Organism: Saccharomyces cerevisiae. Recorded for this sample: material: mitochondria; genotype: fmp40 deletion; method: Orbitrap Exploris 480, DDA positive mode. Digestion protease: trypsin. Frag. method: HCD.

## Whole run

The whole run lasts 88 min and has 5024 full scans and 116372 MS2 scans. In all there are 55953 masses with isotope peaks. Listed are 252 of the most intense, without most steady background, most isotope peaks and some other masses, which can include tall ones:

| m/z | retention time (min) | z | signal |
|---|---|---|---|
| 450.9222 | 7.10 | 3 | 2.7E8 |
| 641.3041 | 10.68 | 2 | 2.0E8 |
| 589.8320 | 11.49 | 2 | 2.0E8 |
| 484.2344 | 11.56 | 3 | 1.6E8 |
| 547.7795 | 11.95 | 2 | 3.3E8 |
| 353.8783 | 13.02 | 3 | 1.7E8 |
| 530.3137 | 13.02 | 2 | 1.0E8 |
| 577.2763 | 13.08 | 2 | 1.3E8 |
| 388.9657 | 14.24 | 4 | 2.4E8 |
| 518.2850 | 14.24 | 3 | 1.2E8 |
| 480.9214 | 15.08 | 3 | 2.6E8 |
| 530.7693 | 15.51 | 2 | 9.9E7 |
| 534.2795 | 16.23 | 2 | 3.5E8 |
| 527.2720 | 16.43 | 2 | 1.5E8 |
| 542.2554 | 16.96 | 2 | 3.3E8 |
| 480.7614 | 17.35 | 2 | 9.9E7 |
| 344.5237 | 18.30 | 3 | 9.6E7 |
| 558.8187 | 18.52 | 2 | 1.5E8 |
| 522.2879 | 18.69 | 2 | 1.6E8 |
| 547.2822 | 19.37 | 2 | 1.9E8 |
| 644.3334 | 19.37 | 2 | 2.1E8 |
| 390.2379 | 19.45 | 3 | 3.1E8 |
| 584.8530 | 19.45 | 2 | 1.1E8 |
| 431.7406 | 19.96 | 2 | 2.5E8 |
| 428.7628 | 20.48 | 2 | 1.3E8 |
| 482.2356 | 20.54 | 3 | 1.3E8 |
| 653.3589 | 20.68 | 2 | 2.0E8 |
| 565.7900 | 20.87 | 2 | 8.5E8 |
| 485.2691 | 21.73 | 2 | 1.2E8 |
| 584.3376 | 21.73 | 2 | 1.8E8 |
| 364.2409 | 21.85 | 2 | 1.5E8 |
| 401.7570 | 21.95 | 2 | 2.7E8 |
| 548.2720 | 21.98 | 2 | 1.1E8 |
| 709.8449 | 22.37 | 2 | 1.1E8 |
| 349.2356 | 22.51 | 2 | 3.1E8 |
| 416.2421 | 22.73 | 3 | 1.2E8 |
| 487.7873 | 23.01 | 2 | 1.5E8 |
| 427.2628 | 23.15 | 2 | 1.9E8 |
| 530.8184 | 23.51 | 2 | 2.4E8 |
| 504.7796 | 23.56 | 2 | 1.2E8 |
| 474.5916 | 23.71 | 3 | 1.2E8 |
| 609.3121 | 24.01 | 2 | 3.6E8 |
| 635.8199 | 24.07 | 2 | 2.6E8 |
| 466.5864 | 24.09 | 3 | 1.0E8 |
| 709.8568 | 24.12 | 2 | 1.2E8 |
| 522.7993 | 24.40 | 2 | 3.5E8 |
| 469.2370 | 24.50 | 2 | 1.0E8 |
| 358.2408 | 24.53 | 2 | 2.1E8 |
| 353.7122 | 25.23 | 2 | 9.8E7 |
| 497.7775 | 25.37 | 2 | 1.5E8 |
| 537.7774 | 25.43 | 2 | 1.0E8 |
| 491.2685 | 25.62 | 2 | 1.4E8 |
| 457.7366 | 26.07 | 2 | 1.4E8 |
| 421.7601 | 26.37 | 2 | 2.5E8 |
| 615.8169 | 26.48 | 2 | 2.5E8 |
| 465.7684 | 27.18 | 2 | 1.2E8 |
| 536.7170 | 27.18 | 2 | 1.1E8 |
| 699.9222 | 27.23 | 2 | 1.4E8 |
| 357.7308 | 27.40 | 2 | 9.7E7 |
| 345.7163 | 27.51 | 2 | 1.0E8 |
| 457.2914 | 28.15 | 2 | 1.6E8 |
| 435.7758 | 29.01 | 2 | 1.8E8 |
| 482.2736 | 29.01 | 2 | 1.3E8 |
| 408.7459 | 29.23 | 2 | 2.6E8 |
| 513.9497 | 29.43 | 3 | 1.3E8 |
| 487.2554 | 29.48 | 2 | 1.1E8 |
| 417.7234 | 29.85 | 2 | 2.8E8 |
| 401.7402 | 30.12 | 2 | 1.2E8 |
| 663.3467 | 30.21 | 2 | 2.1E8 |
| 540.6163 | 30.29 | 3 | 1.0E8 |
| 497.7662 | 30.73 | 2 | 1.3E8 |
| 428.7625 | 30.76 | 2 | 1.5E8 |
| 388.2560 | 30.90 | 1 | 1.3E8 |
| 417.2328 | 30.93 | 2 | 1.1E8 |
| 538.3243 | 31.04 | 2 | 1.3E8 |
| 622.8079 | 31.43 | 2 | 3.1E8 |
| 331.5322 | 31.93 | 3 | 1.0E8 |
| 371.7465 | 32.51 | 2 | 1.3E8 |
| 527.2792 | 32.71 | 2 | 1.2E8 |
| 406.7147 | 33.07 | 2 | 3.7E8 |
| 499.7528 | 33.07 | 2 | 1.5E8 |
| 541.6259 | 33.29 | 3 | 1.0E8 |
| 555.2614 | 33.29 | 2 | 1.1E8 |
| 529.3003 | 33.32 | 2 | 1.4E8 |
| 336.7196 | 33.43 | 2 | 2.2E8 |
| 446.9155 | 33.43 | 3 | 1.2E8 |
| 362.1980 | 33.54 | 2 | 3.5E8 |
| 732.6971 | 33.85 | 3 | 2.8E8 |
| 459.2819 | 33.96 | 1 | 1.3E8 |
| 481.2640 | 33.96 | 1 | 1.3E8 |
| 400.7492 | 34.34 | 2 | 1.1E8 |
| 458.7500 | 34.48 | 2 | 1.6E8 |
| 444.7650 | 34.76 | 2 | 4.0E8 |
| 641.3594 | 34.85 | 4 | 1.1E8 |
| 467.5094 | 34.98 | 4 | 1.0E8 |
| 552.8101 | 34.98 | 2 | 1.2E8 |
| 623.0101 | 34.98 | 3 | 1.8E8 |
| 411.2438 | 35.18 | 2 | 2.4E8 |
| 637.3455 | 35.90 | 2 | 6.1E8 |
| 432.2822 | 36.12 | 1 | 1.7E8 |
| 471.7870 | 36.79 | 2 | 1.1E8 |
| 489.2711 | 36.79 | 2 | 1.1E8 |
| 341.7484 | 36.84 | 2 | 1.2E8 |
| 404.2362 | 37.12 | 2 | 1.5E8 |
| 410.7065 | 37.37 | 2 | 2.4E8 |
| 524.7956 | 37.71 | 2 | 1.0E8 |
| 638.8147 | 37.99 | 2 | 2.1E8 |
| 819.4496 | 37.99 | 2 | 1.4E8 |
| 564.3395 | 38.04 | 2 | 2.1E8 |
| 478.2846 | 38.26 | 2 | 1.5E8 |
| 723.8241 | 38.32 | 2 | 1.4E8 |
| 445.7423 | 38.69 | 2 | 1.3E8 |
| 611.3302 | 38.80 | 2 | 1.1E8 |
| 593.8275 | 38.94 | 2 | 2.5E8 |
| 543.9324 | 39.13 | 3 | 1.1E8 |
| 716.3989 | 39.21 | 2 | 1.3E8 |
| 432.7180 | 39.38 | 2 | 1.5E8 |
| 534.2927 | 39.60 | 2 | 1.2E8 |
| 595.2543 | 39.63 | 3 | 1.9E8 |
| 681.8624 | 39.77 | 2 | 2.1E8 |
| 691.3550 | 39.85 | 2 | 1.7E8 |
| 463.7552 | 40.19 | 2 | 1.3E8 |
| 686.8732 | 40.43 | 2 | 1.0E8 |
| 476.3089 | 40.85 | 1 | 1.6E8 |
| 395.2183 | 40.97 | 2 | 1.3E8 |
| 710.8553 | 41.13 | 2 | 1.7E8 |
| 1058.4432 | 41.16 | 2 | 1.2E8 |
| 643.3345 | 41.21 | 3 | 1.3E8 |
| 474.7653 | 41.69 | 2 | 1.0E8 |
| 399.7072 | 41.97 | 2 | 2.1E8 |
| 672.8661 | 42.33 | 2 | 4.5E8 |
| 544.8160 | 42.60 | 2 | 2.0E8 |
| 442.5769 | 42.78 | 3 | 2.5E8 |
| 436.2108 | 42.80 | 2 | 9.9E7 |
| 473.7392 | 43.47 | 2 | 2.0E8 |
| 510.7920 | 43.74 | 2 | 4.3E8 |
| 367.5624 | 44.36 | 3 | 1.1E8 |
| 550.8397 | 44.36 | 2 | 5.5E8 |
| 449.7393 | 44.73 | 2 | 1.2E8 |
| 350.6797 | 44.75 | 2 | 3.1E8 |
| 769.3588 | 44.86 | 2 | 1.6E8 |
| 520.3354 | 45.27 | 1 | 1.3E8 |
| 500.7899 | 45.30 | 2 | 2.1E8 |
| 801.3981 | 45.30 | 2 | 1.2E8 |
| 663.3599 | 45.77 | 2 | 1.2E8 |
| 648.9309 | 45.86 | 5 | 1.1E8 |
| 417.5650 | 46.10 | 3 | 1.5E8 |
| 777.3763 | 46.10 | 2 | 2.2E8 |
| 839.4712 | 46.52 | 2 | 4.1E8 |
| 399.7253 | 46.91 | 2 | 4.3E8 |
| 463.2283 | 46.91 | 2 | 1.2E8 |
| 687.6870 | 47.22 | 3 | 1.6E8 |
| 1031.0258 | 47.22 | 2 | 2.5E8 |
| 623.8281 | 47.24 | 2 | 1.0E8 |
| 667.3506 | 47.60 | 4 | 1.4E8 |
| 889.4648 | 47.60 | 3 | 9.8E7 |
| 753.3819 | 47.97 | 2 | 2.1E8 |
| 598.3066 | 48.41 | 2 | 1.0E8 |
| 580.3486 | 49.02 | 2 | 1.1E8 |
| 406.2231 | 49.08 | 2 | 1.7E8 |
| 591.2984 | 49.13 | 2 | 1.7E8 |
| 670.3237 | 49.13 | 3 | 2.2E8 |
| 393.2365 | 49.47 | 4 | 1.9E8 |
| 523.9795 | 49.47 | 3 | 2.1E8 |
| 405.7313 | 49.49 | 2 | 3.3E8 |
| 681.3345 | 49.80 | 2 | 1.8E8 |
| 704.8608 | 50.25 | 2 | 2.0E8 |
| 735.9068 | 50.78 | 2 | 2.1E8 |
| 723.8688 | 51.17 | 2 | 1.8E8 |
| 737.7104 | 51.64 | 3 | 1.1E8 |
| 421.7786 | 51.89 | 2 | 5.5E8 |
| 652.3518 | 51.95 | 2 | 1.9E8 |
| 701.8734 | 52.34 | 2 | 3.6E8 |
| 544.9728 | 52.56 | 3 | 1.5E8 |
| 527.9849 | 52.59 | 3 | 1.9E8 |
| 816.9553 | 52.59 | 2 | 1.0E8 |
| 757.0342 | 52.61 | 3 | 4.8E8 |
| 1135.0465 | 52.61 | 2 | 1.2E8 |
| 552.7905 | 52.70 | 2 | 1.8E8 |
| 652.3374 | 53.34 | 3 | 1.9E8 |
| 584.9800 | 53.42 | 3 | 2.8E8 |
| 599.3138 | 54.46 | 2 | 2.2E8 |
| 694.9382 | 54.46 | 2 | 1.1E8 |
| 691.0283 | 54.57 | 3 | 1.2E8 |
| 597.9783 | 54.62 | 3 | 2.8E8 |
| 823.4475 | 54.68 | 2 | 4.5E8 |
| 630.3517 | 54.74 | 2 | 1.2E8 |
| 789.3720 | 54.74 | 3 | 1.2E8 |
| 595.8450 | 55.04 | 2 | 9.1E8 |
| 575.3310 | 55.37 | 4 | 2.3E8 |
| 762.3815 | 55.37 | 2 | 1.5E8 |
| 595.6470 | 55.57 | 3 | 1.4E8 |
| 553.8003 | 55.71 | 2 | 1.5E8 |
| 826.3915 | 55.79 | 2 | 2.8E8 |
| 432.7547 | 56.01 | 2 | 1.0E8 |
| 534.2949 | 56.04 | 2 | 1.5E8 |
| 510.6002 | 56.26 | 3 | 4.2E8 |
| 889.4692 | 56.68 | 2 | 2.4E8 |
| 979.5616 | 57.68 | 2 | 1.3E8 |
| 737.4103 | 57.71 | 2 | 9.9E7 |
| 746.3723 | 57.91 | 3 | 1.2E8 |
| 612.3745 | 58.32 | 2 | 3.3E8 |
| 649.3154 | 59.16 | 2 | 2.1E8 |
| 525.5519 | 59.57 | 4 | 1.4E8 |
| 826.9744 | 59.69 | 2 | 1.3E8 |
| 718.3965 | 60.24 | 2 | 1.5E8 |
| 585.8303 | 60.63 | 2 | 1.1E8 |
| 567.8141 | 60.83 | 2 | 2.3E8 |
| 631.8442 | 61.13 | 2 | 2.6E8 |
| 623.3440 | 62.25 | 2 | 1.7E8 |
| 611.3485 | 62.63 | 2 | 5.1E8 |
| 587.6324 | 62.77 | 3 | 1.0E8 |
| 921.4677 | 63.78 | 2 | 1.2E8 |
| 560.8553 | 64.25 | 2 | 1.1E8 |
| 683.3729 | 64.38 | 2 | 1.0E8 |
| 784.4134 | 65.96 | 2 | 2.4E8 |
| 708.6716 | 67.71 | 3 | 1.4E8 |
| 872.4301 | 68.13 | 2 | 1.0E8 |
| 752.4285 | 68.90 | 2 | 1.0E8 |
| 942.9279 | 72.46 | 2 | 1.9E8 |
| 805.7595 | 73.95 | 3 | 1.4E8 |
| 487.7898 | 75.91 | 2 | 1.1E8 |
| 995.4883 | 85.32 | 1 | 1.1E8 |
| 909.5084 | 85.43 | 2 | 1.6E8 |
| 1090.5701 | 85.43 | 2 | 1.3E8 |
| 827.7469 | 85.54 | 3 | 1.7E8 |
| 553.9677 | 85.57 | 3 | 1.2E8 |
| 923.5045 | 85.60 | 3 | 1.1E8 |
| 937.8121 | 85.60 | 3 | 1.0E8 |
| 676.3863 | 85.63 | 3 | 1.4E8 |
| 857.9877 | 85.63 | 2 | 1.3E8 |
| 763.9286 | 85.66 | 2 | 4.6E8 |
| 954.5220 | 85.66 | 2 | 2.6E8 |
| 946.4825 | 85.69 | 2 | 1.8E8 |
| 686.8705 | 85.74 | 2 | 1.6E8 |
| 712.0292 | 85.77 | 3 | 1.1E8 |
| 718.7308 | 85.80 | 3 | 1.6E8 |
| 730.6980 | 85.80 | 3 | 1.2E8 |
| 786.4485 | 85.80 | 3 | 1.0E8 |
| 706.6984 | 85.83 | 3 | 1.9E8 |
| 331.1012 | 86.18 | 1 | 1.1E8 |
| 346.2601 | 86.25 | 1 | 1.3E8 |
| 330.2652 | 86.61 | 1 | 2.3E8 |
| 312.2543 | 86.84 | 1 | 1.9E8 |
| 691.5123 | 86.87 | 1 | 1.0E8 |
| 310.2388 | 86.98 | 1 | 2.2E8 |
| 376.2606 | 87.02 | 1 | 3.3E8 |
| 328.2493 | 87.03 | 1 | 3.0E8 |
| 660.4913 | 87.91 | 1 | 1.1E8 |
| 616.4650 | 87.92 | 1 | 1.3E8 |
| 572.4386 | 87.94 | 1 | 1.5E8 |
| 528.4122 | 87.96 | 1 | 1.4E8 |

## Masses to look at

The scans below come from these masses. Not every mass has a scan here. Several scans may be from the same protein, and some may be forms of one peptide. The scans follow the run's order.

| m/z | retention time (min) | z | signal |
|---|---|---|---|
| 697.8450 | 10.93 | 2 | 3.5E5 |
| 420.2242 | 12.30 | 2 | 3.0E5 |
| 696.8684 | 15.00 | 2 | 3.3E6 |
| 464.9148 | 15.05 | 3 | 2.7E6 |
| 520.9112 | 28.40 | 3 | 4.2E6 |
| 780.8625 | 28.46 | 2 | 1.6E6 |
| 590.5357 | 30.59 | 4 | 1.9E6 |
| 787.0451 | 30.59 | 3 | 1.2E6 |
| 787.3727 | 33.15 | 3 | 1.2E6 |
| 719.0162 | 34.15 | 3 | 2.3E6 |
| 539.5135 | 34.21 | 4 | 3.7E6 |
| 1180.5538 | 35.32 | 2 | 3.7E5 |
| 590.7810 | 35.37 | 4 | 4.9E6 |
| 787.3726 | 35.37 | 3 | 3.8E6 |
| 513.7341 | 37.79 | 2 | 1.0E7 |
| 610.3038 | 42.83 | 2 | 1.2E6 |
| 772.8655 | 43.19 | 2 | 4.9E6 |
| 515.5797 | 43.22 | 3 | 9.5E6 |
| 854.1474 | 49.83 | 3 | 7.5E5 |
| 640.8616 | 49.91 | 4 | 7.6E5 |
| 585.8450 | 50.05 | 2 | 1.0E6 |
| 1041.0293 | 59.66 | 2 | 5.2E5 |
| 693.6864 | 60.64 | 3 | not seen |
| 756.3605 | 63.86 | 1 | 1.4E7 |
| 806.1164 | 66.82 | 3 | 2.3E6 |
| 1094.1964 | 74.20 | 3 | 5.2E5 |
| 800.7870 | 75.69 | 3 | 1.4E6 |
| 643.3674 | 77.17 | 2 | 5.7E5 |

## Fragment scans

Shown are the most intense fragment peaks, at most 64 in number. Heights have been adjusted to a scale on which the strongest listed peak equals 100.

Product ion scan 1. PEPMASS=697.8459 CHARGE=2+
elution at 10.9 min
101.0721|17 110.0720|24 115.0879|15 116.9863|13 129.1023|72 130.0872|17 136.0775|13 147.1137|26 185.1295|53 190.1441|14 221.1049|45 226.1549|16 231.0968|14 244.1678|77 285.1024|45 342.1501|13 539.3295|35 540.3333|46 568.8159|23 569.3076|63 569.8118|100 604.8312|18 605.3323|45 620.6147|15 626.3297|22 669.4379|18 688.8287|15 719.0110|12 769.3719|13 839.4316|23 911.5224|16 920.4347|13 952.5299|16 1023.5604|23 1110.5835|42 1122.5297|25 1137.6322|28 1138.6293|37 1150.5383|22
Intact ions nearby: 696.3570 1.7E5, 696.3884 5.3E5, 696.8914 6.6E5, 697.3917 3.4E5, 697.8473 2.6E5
Peak assignments: 129.1023 = y1-H2O, 285.1024 = b2, 221.1049 = b2-CH4SO, 1110.5835 = y10, 147.1137 = y1, 110.0720 = H immonium, 839.4316 = y7, 1023.5604 = y9, 101.0721 = Q immonium, 130.0872 = y1-NH3, 769.3719 = b7, 136.0775 = Y immonium
Rank 1: M[Oxidation]HSAIVNYSTQK (good)

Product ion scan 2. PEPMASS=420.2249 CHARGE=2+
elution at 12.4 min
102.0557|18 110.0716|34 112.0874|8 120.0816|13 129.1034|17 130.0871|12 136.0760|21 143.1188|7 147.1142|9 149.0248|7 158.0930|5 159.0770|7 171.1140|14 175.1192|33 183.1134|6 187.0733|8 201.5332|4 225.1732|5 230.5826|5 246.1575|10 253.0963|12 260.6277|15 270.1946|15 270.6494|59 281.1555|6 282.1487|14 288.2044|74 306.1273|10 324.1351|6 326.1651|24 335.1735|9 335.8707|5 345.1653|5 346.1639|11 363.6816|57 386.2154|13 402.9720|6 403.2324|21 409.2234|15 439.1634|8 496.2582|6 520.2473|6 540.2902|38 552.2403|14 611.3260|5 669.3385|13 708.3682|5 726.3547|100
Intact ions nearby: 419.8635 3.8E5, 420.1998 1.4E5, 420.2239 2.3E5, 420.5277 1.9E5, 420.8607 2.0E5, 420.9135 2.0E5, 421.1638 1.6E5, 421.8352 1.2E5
Peak assignments: 726.3547 = y6, 288.2044 = y2, 270.6494 = y4++, 363.6816 = y6++, 540.2902 = y4, 110.0716 = H immonium, 175.1192 = y1, 326.1651 = y5-H2O++, 403.2324 = y3, 102.0557 = E immonium, 270.1946 = y2-H2O, 552.2403 = b5, 282.1487 = b3-H2O, 171.1140 = b2, 669.3385 = y5, 253.0963 = HD internal, 335.1735 = y5++, 112.0874 = R-NH3 immonium, 187.0733 = GE internal, 143.1188 = a2, 159.0770 = GE-CO internal, 158.0930 = y1-NH3
Rank 1: IGEHDLR (firm)

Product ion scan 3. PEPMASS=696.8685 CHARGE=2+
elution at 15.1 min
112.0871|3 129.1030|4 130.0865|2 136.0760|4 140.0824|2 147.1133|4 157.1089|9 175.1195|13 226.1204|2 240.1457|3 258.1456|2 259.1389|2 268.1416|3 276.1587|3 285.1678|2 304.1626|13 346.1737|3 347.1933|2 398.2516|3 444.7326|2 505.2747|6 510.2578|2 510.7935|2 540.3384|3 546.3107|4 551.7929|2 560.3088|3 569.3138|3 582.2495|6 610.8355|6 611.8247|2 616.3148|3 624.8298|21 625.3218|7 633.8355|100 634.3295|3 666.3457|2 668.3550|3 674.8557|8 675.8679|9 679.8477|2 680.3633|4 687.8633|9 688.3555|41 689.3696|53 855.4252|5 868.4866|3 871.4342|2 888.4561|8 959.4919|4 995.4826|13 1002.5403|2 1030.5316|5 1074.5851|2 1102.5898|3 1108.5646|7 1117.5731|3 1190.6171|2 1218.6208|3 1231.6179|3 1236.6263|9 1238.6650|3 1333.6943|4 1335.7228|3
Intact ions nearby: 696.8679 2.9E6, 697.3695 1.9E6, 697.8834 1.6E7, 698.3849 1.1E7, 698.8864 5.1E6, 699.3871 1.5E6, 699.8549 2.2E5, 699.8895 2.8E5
Peak assignments: 688.3555 = p-NH3++, 995.4826 = y9, 175.1195 = y1, 157.1089 = y1-H2O, 1236.6263 = y11, 687.8633 = p-H2O++, 888.4561 = b7, 1108.5646 = y10, 505.2747 = y5, 1030.5316 = b9, 136.0760 = Y immonium, 959.4919 = b8, 398.2516 = b3, 346.1737 = y3-NH3, 112.0871 = R-NH3 immonium, 268.1416 = b2-NH3, 1218.6208 = b11, 1117.5731 = b10, 1190.6171 = a11, 259.1389 = y2-NH3, 1002.5403 = a9, 285.1678 = b2, 871.4342 = b7-NH3, 444.7326 = b7++
Rank 1: RQLPTYEAASTR (firm)

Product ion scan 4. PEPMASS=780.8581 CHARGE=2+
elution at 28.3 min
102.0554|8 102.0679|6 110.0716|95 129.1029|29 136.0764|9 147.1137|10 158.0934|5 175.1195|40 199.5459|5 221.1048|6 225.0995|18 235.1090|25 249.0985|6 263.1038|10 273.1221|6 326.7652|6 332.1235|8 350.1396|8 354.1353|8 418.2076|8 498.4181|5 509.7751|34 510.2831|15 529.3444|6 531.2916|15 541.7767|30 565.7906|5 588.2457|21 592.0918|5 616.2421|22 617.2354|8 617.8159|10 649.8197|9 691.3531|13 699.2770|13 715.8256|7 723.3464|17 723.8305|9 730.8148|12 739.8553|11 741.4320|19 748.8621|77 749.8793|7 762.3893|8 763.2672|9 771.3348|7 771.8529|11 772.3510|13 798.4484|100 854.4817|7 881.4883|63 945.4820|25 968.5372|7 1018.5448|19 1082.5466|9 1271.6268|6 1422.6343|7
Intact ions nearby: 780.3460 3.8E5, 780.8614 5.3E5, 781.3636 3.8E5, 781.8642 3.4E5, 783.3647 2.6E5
Peak assignments: 798.4484 = y7, 110.0716 = H immonium, 748.8621 = p-CH4SO++, 881.4883 = y8-CH4SO, 175.1195 = y1, 509.7751 = y9-CH4SO++, 541.7767 = y9++, 235.1090 = a2, 945.4820 = y8, 616.2421 = b5, 588.2457 = a5, 741.4320 = y6, 1018.5448 = y9-CH4SO, 723.3464 = y12++, 531.2916 = y4, 772.3510 = p-NH3++, 691.3531 = y12-CH4SO++, 699.2770 = b6-CH4SO, 771.8529 = p-H2O++, 617.8159 = y11-CH4SO++, 263.1038 = b2, 1082.5466 = y9, 763.2672 = b6, 649.8197 = y11++, 418.2076 = y3, 102.0554 = E immonium, 350.1396 = b3, 332.1235 = b3-H2O, 273.1221 = y2-NH3, 158.0934 = y1-NH3
Rank 1: DFSEHM[Oxidation]GPILQDR (good)

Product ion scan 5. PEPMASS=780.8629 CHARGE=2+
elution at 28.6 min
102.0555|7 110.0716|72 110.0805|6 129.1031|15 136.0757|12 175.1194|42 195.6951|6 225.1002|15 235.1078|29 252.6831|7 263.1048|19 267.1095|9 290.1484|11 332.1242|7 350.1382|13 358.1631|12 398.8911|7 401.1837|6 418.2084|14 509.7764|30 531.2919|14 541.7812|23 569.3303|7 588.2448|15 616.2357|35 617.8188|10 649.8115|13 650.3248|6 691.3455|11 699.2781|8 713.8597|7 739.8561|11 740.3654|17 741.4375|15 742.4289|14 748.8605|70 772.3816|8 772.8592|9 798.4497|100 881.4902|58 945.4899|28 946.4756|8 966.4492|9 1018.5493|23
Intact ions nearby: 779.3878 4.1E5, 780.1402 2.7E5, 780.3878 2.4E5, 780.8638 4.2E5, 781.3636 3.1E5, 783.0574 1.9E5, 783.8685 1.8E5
Same precursor as scan 4 and at about the same time. Shared peaks include that scan's y1, y3, y4, y6, y7, y8, y9++ and y11++.
Peak assignments: 798.4497 = y7, 110.0716 = H immonium, 881.4902 = y8-CH4SO, 175.1194 = y1, 616.2357 = b5, 509.7764 = y9-CH4SO++, 235.1078 = a2, 945.4899 = y8, 541.7812 = y9++, 1018.5493 = y9-CH4SO, 263.1048 = b2, 741.4375 = y6, 588.2448 = a5, 531.2919 = y4, 418.2084 = y3, 649.8115 = y11++, 350.1382 = b3, 290.1484 = y2, 617.8188 = y11-CH4SO++, 267.1095 = EH internal, 699.2781 = b6-CH4SO, 102.0555 = E immonium, 332.1242 = b3-H2O, 401.1837 = y3-NH3
Rank 1: DFSEHM[Oxidation]GPILQDR (firm)

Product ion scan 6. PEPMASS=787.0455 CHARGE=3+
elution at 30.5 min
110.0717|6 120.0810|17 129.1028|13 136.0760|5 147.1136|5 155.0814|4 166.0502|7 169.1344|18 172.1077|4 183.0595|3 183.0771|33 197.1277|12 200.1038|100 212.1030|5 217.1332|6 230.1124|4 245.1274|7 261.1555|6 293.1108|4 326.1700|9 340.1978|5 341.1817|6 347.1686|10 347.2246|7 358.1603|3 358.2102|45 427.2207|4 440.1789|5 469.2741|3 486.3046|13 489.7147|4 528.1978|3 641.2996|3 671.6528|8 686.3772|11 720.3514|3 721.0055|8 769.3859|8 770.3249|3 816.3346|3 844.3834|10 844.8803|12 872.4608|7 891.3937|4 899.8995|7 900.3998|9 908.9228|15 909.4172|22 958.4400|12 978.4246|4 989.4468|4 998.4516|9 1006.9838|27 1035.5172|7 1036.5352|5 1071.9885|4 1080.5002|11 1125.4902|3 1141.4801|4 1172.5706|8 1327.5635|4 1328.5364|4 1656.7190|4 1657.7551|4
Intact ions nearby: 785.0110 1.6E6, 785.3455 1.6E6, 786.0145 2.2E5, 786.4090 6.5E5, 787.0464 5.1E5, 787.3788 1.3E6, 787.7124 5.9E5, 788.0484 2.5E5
Peak assignments: 200.1038 = b2, 358.2102 = y3, 183.0771 = b2-NH3, 1006.9838 = y17++, 909.4172 = y15++ M+1, 169.1344 = PV-CO internal, 120.0810 = F immonium, 908.9228 = y15++, 486.3046 = y4, 129.1028 = y1-H2O, 844.8803 = y14++ M+1, 958.4400 = y16++, 197.1277 = PV internal, 686.3772 = y6, 1080.5002 = y18++, 347.1686 = b3, 844.3834 = y14++, 900.3998 = y15-NH3++, 326.1700 = PVE internal, 998.4516 = y17-NH3++, 671.6528 = y17+++, 1172.5706 = y9, 245.1274 = FP internal, 1035.5172 = y8, 899.8995 = y15-H2O++, 872.4608 = y7, 217.1332 = FP-CO internal, 261.1555 = y2, 341.1817 = y3-NH3, 110.0717 = H immonium, 212.1030 = PN internal, 147.1136 = y1, 340.1978 = y3-H2O, 136.0760 = Y immonium, 1656.7190 = b14-NH3, 172.1077 = a2, 427.2207 = PVET internal, 1071.9885 = y18-NH3++, 469.2741 = y4-NH3
Rank 1: AQFPVETNNGEHYWAEKPNK (firm)

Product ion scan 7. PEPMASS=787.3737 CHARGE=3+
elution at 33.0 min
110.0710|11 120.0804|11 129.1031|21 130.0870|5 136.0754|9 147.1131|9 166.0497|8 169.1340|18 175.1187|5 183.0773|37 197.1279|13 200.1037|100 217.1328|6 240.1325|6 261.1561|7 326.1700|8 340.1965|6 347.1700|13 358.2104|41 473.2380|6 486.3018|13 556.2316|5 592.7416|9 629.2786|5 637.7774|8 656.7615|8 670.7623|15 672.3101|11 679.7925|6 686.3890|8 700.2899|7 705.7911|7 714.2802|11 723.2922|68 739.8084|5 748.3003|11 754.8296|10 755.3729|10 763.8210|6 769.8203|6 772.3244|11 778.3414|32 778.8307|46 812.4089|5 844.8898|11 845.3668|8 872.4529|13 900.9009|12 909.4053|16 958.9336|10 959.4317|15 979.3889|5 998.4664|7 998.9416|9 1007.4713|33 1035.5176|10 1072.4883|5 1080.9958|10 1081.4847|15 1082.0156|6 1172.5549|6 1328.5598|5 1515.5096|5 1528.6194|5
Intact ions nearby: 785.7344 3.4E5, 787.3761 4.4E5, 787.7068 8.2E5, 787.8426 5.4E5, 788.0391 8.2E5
Against scan 6, the neutral mass is about 0.98 Da heavier. The peaks in common include that scan's b3, y1, y2, y3, y4, y6, y7 and y8. Shifted by that mass, divided by the ion's charge: scan 6's y14++ to 844.8898, y15++ to 909.4053, y16++ to 958.9336, y17++ to 1007.4713, y18++ to 1080.9958.
Peak assignments: 200.1037 = b2, 358.2104 = y3, 183.0773 = b2-NH3, 1007.4713 = y17++, 129.1031 = y1-H2O, 169.1340 = PV-CO internal, 909.4053 = y15++, 959.4317 = y16++ M+1, 486.3018 = y4, 197.1279 = PV internal, 872.4529 = y7, 347.1700 = b3, 900.9009 = y15-NH3++, 120.0804 = F immonium, 844.8898 = y14++, 110.0710 = H immonium, 958.9336 = y16++, 1080.9958 = y18++, 755.3729 = b7-H2O, 1035.5176 = y8, 998.9416 = y17-NH3++, 136.0754 = Y immonium, 147.1131 = y1, 326.1700 = PVE internal, 686.3890 = y6, 998.4664 = y17-H2O++, 261.1561 = y2, 340.1965 = y3-H2O, 473.2380 = FPVE internal, 130.0870 = y1-NH3, 1072.4883 = y18-NH3++
Rank 1: AQFPVETNN[Deamidated]GEHYWAEKPNK (fair); else AQFPVETN[Deamidated]NGEHYWAEKPNK (speculative)
Same sequence; the site is what is uncertain.

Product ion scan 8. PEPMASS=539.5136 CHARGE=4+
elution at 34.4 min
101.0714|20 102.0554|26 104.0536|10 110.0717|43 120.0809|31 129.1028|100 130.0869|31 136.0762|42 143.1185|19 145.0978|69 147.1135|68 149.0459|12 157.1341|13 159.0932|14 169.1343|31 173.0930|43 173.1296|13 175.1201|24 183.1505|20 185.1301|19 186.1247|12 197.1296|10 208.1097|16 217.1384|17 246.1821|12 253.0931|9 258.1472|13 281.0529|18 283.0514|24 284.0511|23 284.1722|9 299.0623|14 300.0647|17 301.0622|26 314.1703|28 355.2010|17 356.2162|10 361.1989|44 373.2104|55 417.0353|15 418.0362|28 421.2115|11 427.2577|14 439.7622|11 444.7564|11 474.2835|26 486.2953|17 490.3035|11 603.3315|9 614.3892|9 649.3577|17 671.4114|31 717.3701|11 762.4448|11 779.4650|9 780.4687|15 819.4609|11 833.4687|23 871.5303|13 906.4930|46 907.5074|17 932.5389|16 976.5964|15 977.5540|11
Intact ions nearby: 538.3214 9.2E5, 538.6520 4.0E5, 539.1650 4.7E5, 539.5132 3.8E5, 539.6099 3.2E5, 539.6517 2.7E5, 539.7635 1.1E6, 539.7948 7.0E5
Peak assignments: 361.1989 = y2, 110.0717 = H immonium, 102.0554 = E immonium, 474.2835 = y3, 175.1201 = y1, 217.1384 = a2, 159.0932 = W immonium, 717.3701 = y5, 104.0536 = M immonium, 603.3315 = y4
Rank 1: LMTHDGNDKPLSENEIWR (good)

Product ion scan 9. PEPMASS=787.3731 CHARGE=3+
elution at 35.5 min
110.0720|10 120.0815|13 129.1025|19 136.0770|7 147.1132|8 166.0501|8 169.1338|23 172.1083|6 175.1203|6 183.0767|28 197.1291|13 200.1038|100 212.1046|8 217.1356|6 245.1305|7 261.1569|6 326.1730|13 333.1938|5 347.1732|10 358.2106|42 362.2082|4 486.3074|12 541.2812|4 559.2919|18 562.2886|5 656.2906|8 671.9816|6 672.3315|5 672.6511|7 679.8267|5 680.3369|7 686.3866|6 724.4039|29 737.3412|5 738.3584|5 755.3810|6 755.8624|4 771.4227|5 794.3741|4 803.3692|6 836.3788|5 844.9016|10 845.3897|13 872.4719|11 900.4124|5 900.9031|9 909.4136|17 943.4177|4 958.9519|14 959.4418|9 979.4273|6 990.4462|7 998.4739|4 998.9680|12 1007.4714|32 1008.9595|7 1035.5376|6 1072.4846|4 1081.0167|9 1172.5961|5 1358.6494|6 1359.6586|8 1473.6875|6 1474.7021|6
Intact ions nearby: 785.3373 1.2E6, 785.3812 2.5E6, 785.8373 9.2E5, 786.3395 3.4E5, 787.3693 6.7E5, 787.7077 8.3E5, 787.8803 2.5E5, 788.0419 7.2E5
Against scan 6, this peptide measures about 0.98 Da heavier. Shared peaks include scan 6's y1, y2, y3, y4, y6, y7, y8 and y9. Moved by the same mass, divided by the ion's charge: scan 6's y15++ to 909.4136, y16++ to 958.9519, y17++ to 1007.4714, y17+++ to 671.9816.
Peak assignments: 200.1038 = b2, 358.2106 = y3, 1007.4714 = y17++, 183.0767 = b2-NH3, 169.1338 = PV-CO internal, 129.1025 = y1-H2O, 909.4136 = y15++, 958.9519 = y16++, 197.1291 = PV internal, 326.1730 = PVE internal, 120.0815 = F immonium, 998.9680 = y17-NH3++, 486.3074 = y4, 872.4719 = y7, 844.9016 = y14++, 110.0720 = H immonium, 347.1732 = b3, 1081.0167 = y18++, 900.9031 = y15-NH3++, 212.1046 = PN internal, 147.1132 = y1, 1359.6586 = y11 M+1, 656.2906 = PVETNN[Deamidated] internal, 136.0770 = Y immonium, 245.1305 = FP internal, 172.1083 = a2, 1358.6494 = y11, 1474.7021 = y12 M+1, 686.3866 = y6, 1035.5376 = y8, 755.3810 = b7-H2O, 671.9816 = y17+++, 1473.6875 = y12, 217.1356 = FP-CO internal, 261.1569 = y2, 1172.5961 = y9, 737.3412 = y12++, 672.3315 = b6, 679.8267 = y11++, 900.4124 = y15-H2O++, 836.3788 = y14-NH3++, 1072.4846 = y18-NH3++, 998.4739 = y17-H2O++, 794.3741 = y13++
Rank 1: AQFPVETNN[Deamidated]GEHYWAEKPNK (firm)

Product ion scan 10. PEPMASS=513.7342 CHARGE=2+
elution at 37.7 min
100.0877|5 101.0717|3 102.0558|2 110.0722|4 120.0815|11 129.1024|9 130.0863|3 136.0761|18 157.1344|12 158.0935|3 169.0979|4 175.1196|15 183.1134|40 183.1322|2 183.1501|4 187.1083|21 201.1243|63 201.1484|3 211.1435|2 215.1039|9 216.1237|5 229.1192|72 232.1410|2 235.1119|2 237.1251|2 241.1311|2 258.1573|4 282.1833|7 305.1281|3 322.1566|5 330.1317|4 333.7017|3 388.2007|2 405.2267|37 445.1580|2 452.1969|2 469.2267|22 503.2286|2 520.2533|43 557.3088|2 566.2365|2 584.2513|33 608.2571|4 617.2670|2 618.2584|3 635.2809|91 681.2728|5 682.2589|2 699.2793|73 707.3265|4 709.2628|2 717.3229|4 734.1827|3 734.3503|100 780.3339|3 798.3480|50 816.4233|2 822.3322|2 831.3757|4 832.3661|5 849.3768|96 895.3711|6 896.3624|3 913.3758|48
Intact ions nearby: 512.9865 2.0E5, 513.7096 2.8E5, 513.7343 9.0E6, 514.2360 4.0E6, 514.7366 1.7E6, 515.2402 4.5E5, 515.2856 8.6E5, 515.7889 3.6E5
Peak assignments: 734.3503 = y6-CH4SO, 849.3768 = y7-CH4SO, 635.2809 = y5-CH4SO, 699.2793 = y5, 229.1192 = b2, 201.1243 = a2, 798.3480 = y6, 913.3758 = y7, 520.2533 = y4-CH4SO, 405.2267 = y3-CH4SO, 584.2513 = y4, 469.2267 = y3, 187.1083 = DV-CO internal, 175.1196 = y1, 120.0815 = F immonium, 215.1039 = DV internal, 895.3711 = y7-H2O, 681.2728 = y5-H2O, 322.1566 = y2, 330.1317 = DVD internal, 258.1573 = y2-CH4SO, 780.3339 = y6-H2O, 305.1281 = y2-NH3, 158.0935 = y1-NH3, 445.1580 = DVDD internal, 566.2365 = y4-H2O, 452.1969 = y3-NH3, 682.2589 = y5-NH3
Rank 1: LDVDDFM[Oxidation]R (firm)

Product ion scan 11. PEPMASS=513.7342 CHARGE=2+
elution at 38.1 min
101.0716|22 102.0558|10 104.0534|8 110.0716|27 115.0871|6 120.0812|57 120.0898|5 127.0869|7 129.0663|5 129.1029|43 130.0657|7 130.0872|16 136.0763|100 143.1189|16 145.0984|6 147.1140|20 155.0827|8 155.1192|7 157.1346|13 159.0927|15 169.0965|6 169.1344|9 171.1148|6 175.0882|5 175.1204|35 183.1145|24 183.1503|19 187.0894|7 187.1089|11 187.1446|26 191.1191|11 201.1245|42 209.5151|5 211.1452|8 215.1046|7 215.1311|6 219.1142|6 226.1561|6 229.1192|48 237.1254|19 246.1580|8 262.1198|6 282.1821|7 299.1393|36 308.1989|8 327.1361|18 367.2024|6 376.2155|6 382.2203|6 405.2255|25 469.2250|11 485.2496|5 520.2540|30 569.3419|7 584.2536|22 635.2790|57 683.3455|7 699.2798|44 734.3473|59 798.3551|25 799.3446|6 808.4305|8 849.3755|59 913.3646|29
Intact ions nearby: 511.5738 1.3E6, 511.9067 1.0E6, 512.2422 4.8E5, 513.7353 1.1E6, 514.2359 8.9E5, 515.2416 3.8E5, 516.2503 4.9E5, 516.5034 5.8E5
The same precursor as scan 10 and at about the same time. The peaks in common include that scan's b2, y1, y3, y4, y5, y6 and y7.
Peak assignments: 849.3755 = y7-CH4SO, 734.3473 = y6-CH4SO, 120.0812 = F immonium, 635.2790 = y5-CH4SO, 229.1192 = b2, 699.2798 = y5, 201.1245 = a2, 175.1204 = y1, 520.2540 = y4-CH4SO, 913.3646 = y7, 405.2255 = y3-CH4SO, 798.3551 = y6, 584.2536 = y4, 469.2250 = y3, 104.0534 = M immonium
Rank 1: LDVDDFM[Oxidation]R (firm)

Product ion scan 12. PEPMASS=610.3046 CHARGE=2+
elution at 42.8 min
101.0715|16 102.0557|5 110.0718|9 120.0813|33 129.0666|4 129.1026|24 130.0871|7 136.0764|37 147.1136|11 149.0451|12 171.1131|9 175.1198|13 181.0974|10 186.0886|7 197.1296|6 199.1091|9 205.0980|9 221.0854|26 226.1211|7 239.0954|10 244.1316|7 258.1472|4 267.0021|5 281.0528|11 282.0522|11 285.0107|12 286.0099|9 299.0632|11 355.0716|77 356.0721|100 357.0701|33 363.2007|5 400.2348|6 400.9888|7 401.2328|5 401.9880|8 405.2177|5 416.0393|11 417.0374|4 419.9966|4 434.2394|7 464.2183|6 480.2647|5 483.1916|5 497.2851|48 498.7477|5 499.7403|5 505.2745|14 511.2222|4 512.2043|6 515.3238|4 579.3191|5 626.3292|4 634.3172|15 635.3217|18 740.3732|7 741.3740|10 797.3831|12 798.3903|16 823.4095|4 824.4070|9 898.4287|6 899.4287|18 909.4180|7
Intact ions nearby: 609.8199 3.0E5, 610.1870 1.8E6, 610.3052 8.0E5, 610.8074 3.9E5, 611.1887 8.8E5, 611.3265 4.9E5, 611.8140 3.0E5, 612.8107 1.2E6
Peak assignments: 136.0764 = Y immonium, 101.0715 = Q immonium, 634.3172 = y6, 505.2745 = y5, 175.1198 = y1, 797.3831 = y7, 434.2394 = y4, 898.4287 = y8, 197.1296 = a2, 405.2177 = b4-H2O, 102.0557 = E immonium, 363.2007 = y3
Rank 1: [Gln->pyro-Glu]-QLPTYEAASTR (firm)

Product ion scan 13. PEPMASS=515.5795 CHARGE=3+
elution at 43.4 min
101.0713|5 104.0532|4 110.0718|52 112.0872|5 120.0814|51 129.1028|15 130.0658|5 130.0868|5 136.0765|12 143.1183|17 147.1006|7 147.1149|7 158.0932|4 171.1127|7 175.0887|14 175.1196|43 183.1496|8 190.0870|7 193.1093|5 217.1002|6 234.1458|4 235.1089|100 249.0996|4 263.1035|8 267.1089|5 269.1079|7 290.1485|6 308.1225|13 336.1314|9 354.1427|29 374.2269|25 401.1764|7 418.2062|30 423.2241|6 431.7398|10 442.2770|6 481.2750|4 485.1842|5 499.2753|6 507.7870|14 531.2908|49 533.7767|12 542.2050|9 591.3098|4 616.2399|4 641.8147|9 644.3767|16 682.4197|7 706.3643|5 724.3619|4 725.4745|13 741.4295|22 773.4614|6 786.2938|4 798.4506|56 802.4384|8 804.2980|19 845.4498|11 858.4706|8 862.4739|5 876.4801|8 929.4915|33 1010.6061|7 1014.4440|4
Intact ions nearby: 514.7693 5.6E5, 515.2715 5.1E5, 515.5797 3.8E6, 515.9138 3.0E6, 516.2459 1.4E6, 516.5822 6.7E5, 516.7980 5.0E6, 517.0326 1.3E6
Against scan 4, this peptide measures about 15.98 Da lighter. The peaks in common include that scan's b2, b5, y1, y3, y4, y6 and y7. Shifted by that mass, divided by the ion's charge: that scan's y8 to 929.4915, y9++ to 533.7767, y11++ to 641.8147.
Peak assignments: 235.1089 = a2, 798.4506 = y7, 110.0718 = H immonium, 120.0814 = F immonium, 531.2908 = y4, 175.1196 = y1, 929.4915 = y8, 418.2062 = y3, 354.1427 = SEH internal, 741.4295 = y6, 804.2980 = b7, 644.3767 = y5, 533.7767 = y9++, 641.8147 = y11++, 336.1314 = SEH-H2O internal, 263.1035 = b2, 401.1764 = y3-NH3, 269.1079 = HM internal, 290.1485 = y2, 267.1089 = EH internal, 485.1842 = SEHM internal, 101.0713 = Q immonium, 112.0872 = R-NH3 immonium, 786.2938 = b7-H2O, 616.2399 = b5, 158.0932 = y1-NH3, 249.0996 = EH-H2O internal, 1014.4440 = b9, 104.0532 = M immonium
Rank 1: DFSEHMGPILQDR (firm)

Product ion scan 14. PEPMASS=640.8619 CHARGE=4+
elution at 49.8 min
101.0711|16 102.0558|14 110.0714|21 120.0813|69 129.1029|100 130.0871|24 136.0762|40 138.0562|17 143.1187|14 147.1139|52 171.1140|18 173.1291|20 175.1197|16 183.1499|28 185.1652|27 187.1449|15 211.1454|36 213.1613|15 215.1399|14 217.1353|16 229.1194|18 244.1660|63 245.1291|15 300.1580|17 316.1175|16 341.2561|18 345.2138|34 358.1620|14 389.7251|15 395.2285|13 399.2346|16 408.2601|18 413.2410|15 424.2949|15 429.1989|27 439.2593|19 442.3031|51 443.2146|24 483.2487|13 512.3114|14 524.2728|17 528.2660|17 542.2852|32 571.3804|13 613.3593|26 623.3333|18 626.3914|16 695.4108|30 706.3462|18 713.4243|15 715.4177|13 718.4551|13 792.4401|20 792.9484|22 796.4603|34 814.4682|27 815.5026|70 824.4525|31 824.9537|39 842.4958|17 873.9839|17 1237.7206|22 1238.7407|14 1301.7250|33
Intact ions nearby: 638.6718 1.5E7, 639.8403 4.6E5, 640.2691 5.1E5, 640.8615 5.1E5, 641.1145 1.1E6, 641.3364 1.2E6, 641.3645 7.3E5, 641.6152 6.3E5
Peak assignments: 129.1029 = y1-H2O, 815.5026 = y7, 120.0813 = F immonium, 244.1660 = y2, 147.1139 = y1, 442.3031 = b4, 824.9537 = y14++ M+1, 211.1454 = b2-NH3, 796.4603 = b8-H2O, 345.2138 = y3, 1301.7250 = y11, 824.4525 = y14++, 695.4108 = b7-H2O, 814.4682 = b8, 185.1652 = VI-CO internal, 130.0871 = y1-NH3, 1237.7206 = y11-CH4SO, 171.1140 = VA internal, 341.2561 = b3, 408.2601 = y7++, 873.9839 = y15++, 626.3914 = b6, 217.1353 = PF-CO internal, 713.4243 = b7, 245.1291 = PF internal, 424.2949 = b4-H2O, 213.1613 = VI internal, 187.1449 = IT-CO internal, 143.1187 = VA-CO internal, 102.0558 = E immonium, 215.1399 = IT internal, 715.4177 = y12++, 571.3804 = y5, 718.4551 = y6
Rank 1: KVITPSSTVAM[Oxidation]KPM[Oxidation]ELPFIITPK (firm)

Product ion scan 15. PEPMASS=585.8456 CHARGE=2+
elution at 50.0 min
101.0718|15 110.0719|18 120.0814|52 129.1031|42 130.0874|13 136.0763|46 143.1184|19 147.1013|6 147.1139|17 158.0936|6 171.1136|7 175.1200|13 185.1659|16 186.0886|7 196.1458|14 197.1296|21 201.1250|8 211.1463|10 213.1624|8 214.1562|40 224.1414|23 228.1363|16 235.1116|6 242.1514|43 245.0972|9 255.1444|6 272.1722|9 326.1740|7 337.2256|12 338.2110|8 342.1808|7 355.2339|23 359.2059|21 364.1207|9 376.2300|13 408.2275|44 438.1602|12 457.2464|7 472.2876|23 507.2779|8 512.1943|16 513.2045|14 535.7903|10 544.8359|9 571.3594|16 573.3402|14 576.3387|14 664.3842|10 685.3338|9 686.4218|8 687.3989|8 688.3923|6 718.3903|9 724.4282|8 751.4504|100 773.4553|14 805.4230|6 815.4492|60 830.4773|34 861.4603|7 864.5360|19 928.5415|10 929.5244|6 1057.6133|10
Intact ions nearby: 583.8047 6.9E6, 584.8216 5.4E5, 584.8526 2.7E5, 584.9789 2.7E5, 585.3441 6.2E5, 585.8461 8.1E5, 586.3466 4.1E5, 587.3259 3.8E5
Peak assignments: 830.4773 = y8, 472.2876 = y4, 143.1184 = a2, 228.1363 = b3, 773.4553 = y7, 573.3402 = y5, 175.1200 = y1, 1057.6133 = y11, 272.1722 = y2, 686.4218 = y6, 171.1136 = b2, 255.1444 = y2-NH3, 158.0936 = y1-NH3
Rank 1: LGGIGSLTSLPR (good)
Apparently also in the isolation window: QLLPM[Oxidation]VLPSR, 2+, precursor 585.34. Ions: 242.1514 = b2, 355.2339 = b3, 359.2059 = y3, 571.3594 = y5, 718.3903 = y6, 815.4492 = y7

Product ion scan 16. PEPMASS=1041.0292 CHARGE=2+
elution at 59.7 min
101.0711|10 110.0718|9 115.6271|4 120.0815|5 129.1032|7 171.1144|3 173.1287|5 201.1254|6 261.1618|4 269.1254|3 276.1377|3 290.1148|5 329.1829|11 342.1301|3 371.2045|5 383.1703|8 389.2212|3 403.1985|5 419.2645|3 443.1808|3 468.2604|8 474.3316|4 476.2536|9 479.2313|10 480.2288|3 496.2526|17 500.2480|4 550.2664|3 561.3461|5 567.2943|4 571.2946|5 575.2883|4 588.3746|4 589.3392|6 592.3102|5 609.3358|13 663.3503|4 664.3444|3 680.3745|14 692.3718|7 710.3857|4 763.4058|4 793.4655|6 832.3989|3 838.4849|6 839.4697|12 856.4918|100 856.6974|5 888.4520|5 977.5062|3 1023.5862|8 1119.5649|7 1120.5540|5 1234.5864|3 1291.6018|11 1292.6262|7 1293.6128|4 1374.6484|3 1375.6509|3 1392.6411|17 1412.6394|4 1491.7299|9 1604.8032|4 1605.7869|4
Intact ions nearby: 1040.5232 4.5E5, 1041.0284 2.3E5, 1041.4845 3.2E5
Peak assignments: 1392.6411 = y14, 1291.6018 = y13, 329.1829 = b3, 101.0711 = Q immonium, 476.2536 = b4, 1491.7299 = y15, 110.0718 = H immonium, 1119.5649 = y11, 129.1032 = y1-H2O, 201.1254 = b2, 589.3392 = b5, 371.2045 = y3, 888.4520 = y8, 571.2946 = y5, 173.1287 = a2, 561.3461 = a5, 120.0815 = F immonium, 500.2480 = y4, 1604.8032 = y16, 1234.5864 = y12, 389.2212 = LQF internal, 1375.6509 = y14-H2O M+1, 1374.6484 = y14-H2O
Rank 1: SLQFLVTGN[Deamidated]GSSGFLAEHSK via the M+1 peak (good)

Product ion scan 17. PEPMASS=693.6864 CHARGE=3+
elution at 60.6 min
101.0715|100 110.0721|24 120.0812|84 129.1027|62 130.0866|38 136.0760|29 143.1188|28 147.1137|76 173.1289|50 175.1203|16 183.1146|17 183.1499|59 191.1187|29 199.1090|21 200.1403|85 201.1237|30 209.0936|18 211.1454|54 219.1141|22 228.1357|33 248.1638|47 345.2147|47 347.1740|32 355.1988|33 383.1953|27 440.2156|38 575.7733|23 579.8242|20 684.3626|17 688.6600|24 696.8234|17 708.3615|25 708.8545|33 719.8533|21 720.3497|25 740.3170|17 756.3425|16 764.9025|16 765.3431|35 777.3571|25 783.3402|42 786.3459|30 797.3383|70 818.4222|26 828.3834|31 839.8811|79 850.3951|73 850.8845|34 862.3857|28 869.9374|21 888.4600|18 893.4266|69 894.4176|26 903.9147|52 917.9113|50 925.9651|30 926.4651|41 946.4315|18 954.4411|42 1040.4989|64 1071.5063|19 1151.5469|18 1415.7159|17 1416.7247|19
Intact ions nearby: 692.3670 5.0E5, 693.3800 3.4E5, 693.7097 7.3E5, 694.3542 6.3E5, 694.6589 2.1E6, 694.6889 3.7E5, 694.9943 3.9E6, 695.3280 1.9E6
Peak assignments: 101.0715 = Q immonium, 120.0812 = F immonium, 147.1137 = y1, 129.1027 = y1-H2O, 173.1289 = a2, 130.0866 = y1-NH3, 201.1237 = b2, 110.0721 = H immonium, 888.4600 = y8, 684.3626 = y6, 183.1146 = b2-H2O
Rank 1: SLQFLVTGNGSSGFLAEHSK (tentative)

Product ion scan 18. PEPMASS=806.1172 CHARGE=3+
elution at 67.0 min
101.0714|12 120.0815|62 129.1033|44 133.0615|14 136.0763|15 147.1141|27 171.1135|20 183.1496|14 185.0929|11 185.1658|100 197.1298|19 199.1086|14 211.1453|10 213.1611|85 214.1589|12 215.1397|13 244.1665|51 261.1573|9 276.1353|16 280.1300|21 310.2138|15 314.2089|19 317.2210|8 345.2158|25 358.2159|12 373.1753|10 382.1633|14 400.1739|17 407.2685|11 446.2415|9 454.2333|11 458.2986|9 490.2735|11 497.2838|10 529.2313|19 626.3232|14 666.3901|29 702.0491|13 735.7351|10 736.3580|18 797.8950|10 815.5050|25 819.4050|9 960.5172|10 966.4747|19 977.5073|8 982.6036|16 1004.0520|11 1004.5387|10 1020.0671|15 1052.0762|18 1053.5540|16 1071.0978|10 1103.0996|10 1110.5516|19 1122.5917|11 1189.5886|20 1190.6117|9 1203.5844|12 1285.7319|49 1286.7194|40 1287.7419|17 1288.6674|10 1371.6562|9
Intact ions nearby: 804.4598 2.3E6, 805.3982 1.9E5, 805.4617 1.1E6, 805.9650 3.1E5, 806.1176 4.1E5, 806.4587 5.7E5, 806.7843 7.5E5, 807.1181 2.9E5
Against scan 14, the neutral mass is about 144.09 Da lighter. Shared peaks include that scan's y1, y2, y3 and y7.
Peak assignments: 185.1658 = a2, 213.1611 = b2, 120.0815 = F immonium, 244.1665 = y2, 1285.7319 = y11, 129.1033 = y1-H2O, 147.1141 = y1, 815.5050 = y7, 345.2158 = y3, 314.2089 = b3, 736.3580 = b14-NH3++, 1052.0762 = y19++, 1020.0671 = y19-CH4SO++, 358.2159 = LPF internal, 373.1753 = TPSS internal, 458.2986 = y4
Rank 1: VITPSSTVAM[Oxidation]KPMELPFIITPK (good)

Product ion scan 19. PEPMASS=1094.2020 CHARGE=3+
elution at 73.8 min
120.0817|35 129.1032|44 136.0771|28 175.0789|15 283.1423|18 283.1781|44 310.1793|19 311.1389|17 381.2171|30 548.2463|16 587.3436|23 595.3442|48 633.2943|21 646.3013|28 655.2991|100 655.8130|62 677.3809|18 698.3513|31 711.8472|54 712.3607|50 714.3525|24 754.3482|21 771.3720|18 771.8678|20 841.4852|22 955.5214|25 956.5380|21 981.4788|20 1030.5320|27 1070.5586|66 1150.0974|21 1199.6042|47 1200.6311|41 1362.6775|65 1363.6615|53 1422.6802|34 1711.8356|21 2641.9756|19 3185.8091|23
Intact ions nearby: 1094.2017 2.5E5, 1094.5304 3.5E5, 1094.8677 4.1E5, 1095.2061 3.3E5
Peak assignments: 655.2991 = b12++, 1070.5586 = y9, 1362.6775 = y11, 711.8472 = b13++, 595.3442 = y5, 1199.6042 = y10, 283.1781 = PGK internal, 129.1032 = y1-H2O, 120.0817 = F immonium, 1422.6802 = b13, 381.2171 = y3, 136.0771 = Y immonium, 646.3013 = b12-H2O++, 955.5214 = y8, 841.4852 = y7, 1711.8356 = y14, 310.1793 = y2, 677.3809 = y6-NH3, 311.1389 = FY internal
Rank 1: LPGKPEDNQDTNIFYSVYEN[Deamidated]NFVTIAYK (fair); else LPGKPEDNQDTNIFYSVYENN[Deamidated]FVTIAYK (speculative)
Same sequence; the site is what is uncertain.

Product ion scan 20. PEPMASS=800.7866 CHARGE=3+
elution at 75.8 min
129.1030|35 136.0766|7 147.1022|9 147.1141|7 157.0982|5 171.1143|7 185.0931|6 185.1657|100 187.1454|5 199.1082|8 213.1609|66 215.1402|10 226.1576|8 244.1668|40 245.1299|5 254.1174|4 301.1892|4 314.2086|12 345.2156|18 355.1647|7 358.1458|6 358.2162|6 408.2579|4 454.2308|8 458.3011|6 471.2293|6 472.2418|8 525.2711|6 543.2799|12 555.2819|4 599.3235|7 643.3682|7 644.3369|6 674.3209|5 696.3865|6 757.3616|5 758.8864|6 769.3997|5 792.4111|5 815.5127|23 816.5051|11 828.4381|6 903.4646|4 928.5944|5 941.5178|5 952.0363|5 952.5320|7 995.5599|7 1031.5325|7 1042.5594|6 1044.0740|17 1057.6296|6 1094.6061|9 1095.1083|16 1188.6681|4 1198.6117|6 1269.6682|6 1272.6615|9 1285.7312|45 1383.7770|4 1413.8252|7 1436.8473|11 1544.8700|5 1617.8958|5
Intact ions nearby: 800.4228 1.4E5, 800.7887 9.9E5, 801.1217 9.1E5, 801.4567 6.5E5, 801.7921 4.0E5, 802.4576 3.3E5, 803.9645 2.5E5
Relative to scan 18, the neutral mass is about 15.99 Da lighter. Recurring here: that scan's b2, b3, y1, y2, y3, y4, y7 and y11. Moved by the same mass, divided by the ion's charge: that scan's y19++ to 1044.0740.
Peak assignments: 185.1657 = a2, 213.1609 = b2, 1285.7312 = y11, 244.1668 = y2, 129.1030 = y1-H2O, 815.5127 = y7, 345.2156 = y3, 1044.0740 = y19++, 1095.1083 = y20++ M+1, 314.2086 = b3, 543.2799 = PSSTVA internal, 215.1402 = IT internal, 1094.6061 = y20++, 199.1082 = TP internal, 472.2418 = PSSTV internal, 226.1576 = y2-H2O, 147.1141 = y1, 171.1143 = VA internal, 1413.8252 = y12, 643.3682 = y11++, 952.5320 = y17++ M+1, 458.3011 = y4, 1057.6296 = y9, 471.2293 = PMEL internal, 185.0931 = PS internal, 358.2162 = LPF internal, 358.1458 = PME internal, 696.3865 = y19+++, 245.1299 = PF internal, 952.0363 = y17++, 187.1454 = IT-CO internal, 928.5944 = y8, 1544.8700 = y13, 157.0982 = PS-CO internal, 408.2579 = y7++, 1188.6681 = y10
Rank 1: VITPSSTVAMKPMELPFIITPK (firm)

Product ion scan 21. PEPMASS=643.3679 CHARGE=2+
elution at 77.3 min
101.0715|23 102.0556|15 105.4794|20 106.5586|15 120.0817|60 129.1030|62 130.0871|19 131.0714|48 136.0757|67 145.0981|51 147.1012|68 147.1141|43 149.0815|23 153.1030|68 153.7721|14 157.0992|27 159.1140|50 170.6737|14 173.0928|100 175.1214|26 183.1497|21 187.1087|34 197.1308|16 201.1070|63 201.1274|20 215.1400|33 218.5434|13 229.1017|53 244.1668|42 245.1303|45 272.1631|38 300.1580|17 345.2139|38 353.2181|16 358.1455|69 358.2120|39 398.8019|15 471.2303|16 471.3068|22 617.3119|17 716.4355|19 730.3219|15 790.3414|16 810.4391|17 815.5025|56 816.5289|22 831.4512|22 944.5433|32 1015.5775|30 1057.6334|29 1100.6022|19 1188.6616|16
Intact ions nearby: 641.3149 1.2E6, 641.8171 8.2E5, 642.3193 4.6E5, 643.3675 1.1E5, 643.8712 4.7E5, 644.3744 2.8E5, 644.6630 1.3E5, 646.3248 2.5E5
Compared with scan 20, this peptide measures about 1114.62 Da lighter. Recurring here: that scan's y1, y2, y3, y7, y9 and y10.
Peak assignments: 358.1455 = b3, 201.1070 = a2, 129.1030 = y1-H2O, 120.0817 = F immonium, 815.5025 = y7, 229.1017 = b2, 147.1141 = y1, 244.1668 = y2, 358.2120 = LPF internal, 345.2139 = y3, 1057.6334 = y9, 130.0871 = y1-NH3, 1188.6616 = y10, 471.2303 = b4, 102.0556 = E immonium
Rank 1: PMELPFIITPK (firm)

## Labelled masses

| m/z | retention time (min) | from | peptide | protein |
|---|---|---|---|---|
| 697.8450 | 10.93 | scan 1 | M[Oxidation]HSAIVNYSTQK | CAT2 |
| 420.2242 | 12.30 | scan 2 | IGEHDLR | CAT2 |
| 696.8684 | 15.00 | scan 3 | RQLPTYEAASTR | CAT2 |
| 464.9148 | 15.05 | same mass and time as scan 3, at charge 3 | RQLPTYEAASTR | CAT2 |
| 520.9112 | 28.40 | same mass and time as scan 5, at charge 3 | DFSEHM[Oxidation]GPILQDR | CAT2 |
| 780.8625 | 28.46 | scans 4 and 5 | DFSEHM[Oxidation]GPILQDR | CAT2 |
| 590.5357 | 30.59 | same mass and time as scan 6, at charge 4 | AQFPVETNNGEHYWAEKPNK | CAT2 |
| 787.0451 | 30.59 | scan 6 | AQFPVETNNGEHYWAEKPNK | CAT2 |
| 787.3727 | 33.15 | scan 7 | AQFPVETNN[Deamidated]GEHYWAEKPNK (site uncertain) | CAT2 |
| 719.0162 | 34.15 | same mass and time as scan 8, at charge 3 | LMTHDGNDKPLSENEIWR | CAT2 |
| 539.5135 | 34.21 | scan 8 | LMTHDGNDKPLSENEIWR | CAT2 |
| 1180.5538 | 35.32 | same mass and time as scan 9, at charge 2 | AQFPVETNN[Deamidated]GEHYWAEKPNK | CAT2 |
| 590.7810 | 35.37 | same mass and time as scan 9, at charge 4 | AQFPVETNN[Deamidated]GEHYWAEKPNK | CAT2 |
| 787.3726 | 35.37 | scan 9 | AQFPVETNN[Deamidated]GEHYWAEKPNK | CAT2 |
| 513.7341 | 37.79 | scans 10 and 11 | LDVDDFM[Oxidation]R | CAT2 |
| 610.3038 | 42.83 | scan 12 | [Gln->pyro-Glu]-QLPTYEAASTR | CAT2 |
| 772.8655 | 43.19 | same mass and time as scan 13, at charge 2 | DFSEHMGPILQDR | CAT2 |
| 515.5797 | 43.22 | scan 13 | DFSEHMGPILQDR | CAT2 |
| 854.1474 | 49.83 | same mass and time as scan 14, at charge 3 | KVITPSSTVAM[Oxidation]KPM[Oxidation]ELPFIITPK | CAT2 |
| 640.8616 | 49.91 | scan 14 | KVITPSSTVAM[Oxidation]KPM[Oxidation]ELPFIITPK | CAT2 |
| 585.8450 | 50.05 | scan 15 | LGGIGSLTSLPR | CAT2 |
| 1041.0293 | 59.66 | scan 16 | SLQFLVTGN[Deamidated]GSSGFLAEHSK via the M+1 peak | CAT2 |
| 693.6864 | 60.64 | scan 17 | SLQFLVTGNGSSGFLAEHSK (uncertain) | CAT2, if the peptide is right |
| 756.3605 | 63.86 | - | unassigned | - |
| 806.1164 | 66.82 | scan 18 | VITPSSTVAM[Oxidation]KPMELPFIITPK | CAT2 |
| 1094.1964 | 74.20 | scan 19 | LPGKPEDNQDTNIFYSVYEN[Deamidated]NFVTIAYK (site uncertain) | CAT2 |
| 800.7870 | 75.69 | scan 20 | VITPSSTVAMKPMELPFIITPK | CAT2 |
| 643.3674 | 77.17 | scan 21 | PMELPFIITPK | CAT2 |

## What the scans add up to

- Scans 1, 2, 3, 4, 5, 6, 7, 8, 9, 10, 11, 12, 13, 14, 15, 16, 18, 19, 20 and 21: 14 peptides of Carnitine O-acetyltransferase, mitochondrial (CAT2, P32796). These scans cover residues 23-54, 112-124, 223-250, 256-273, 289-300, 361-380, 400-430, 446-452 and 489-500 of its 670 residues. Scan 17 may belong here too.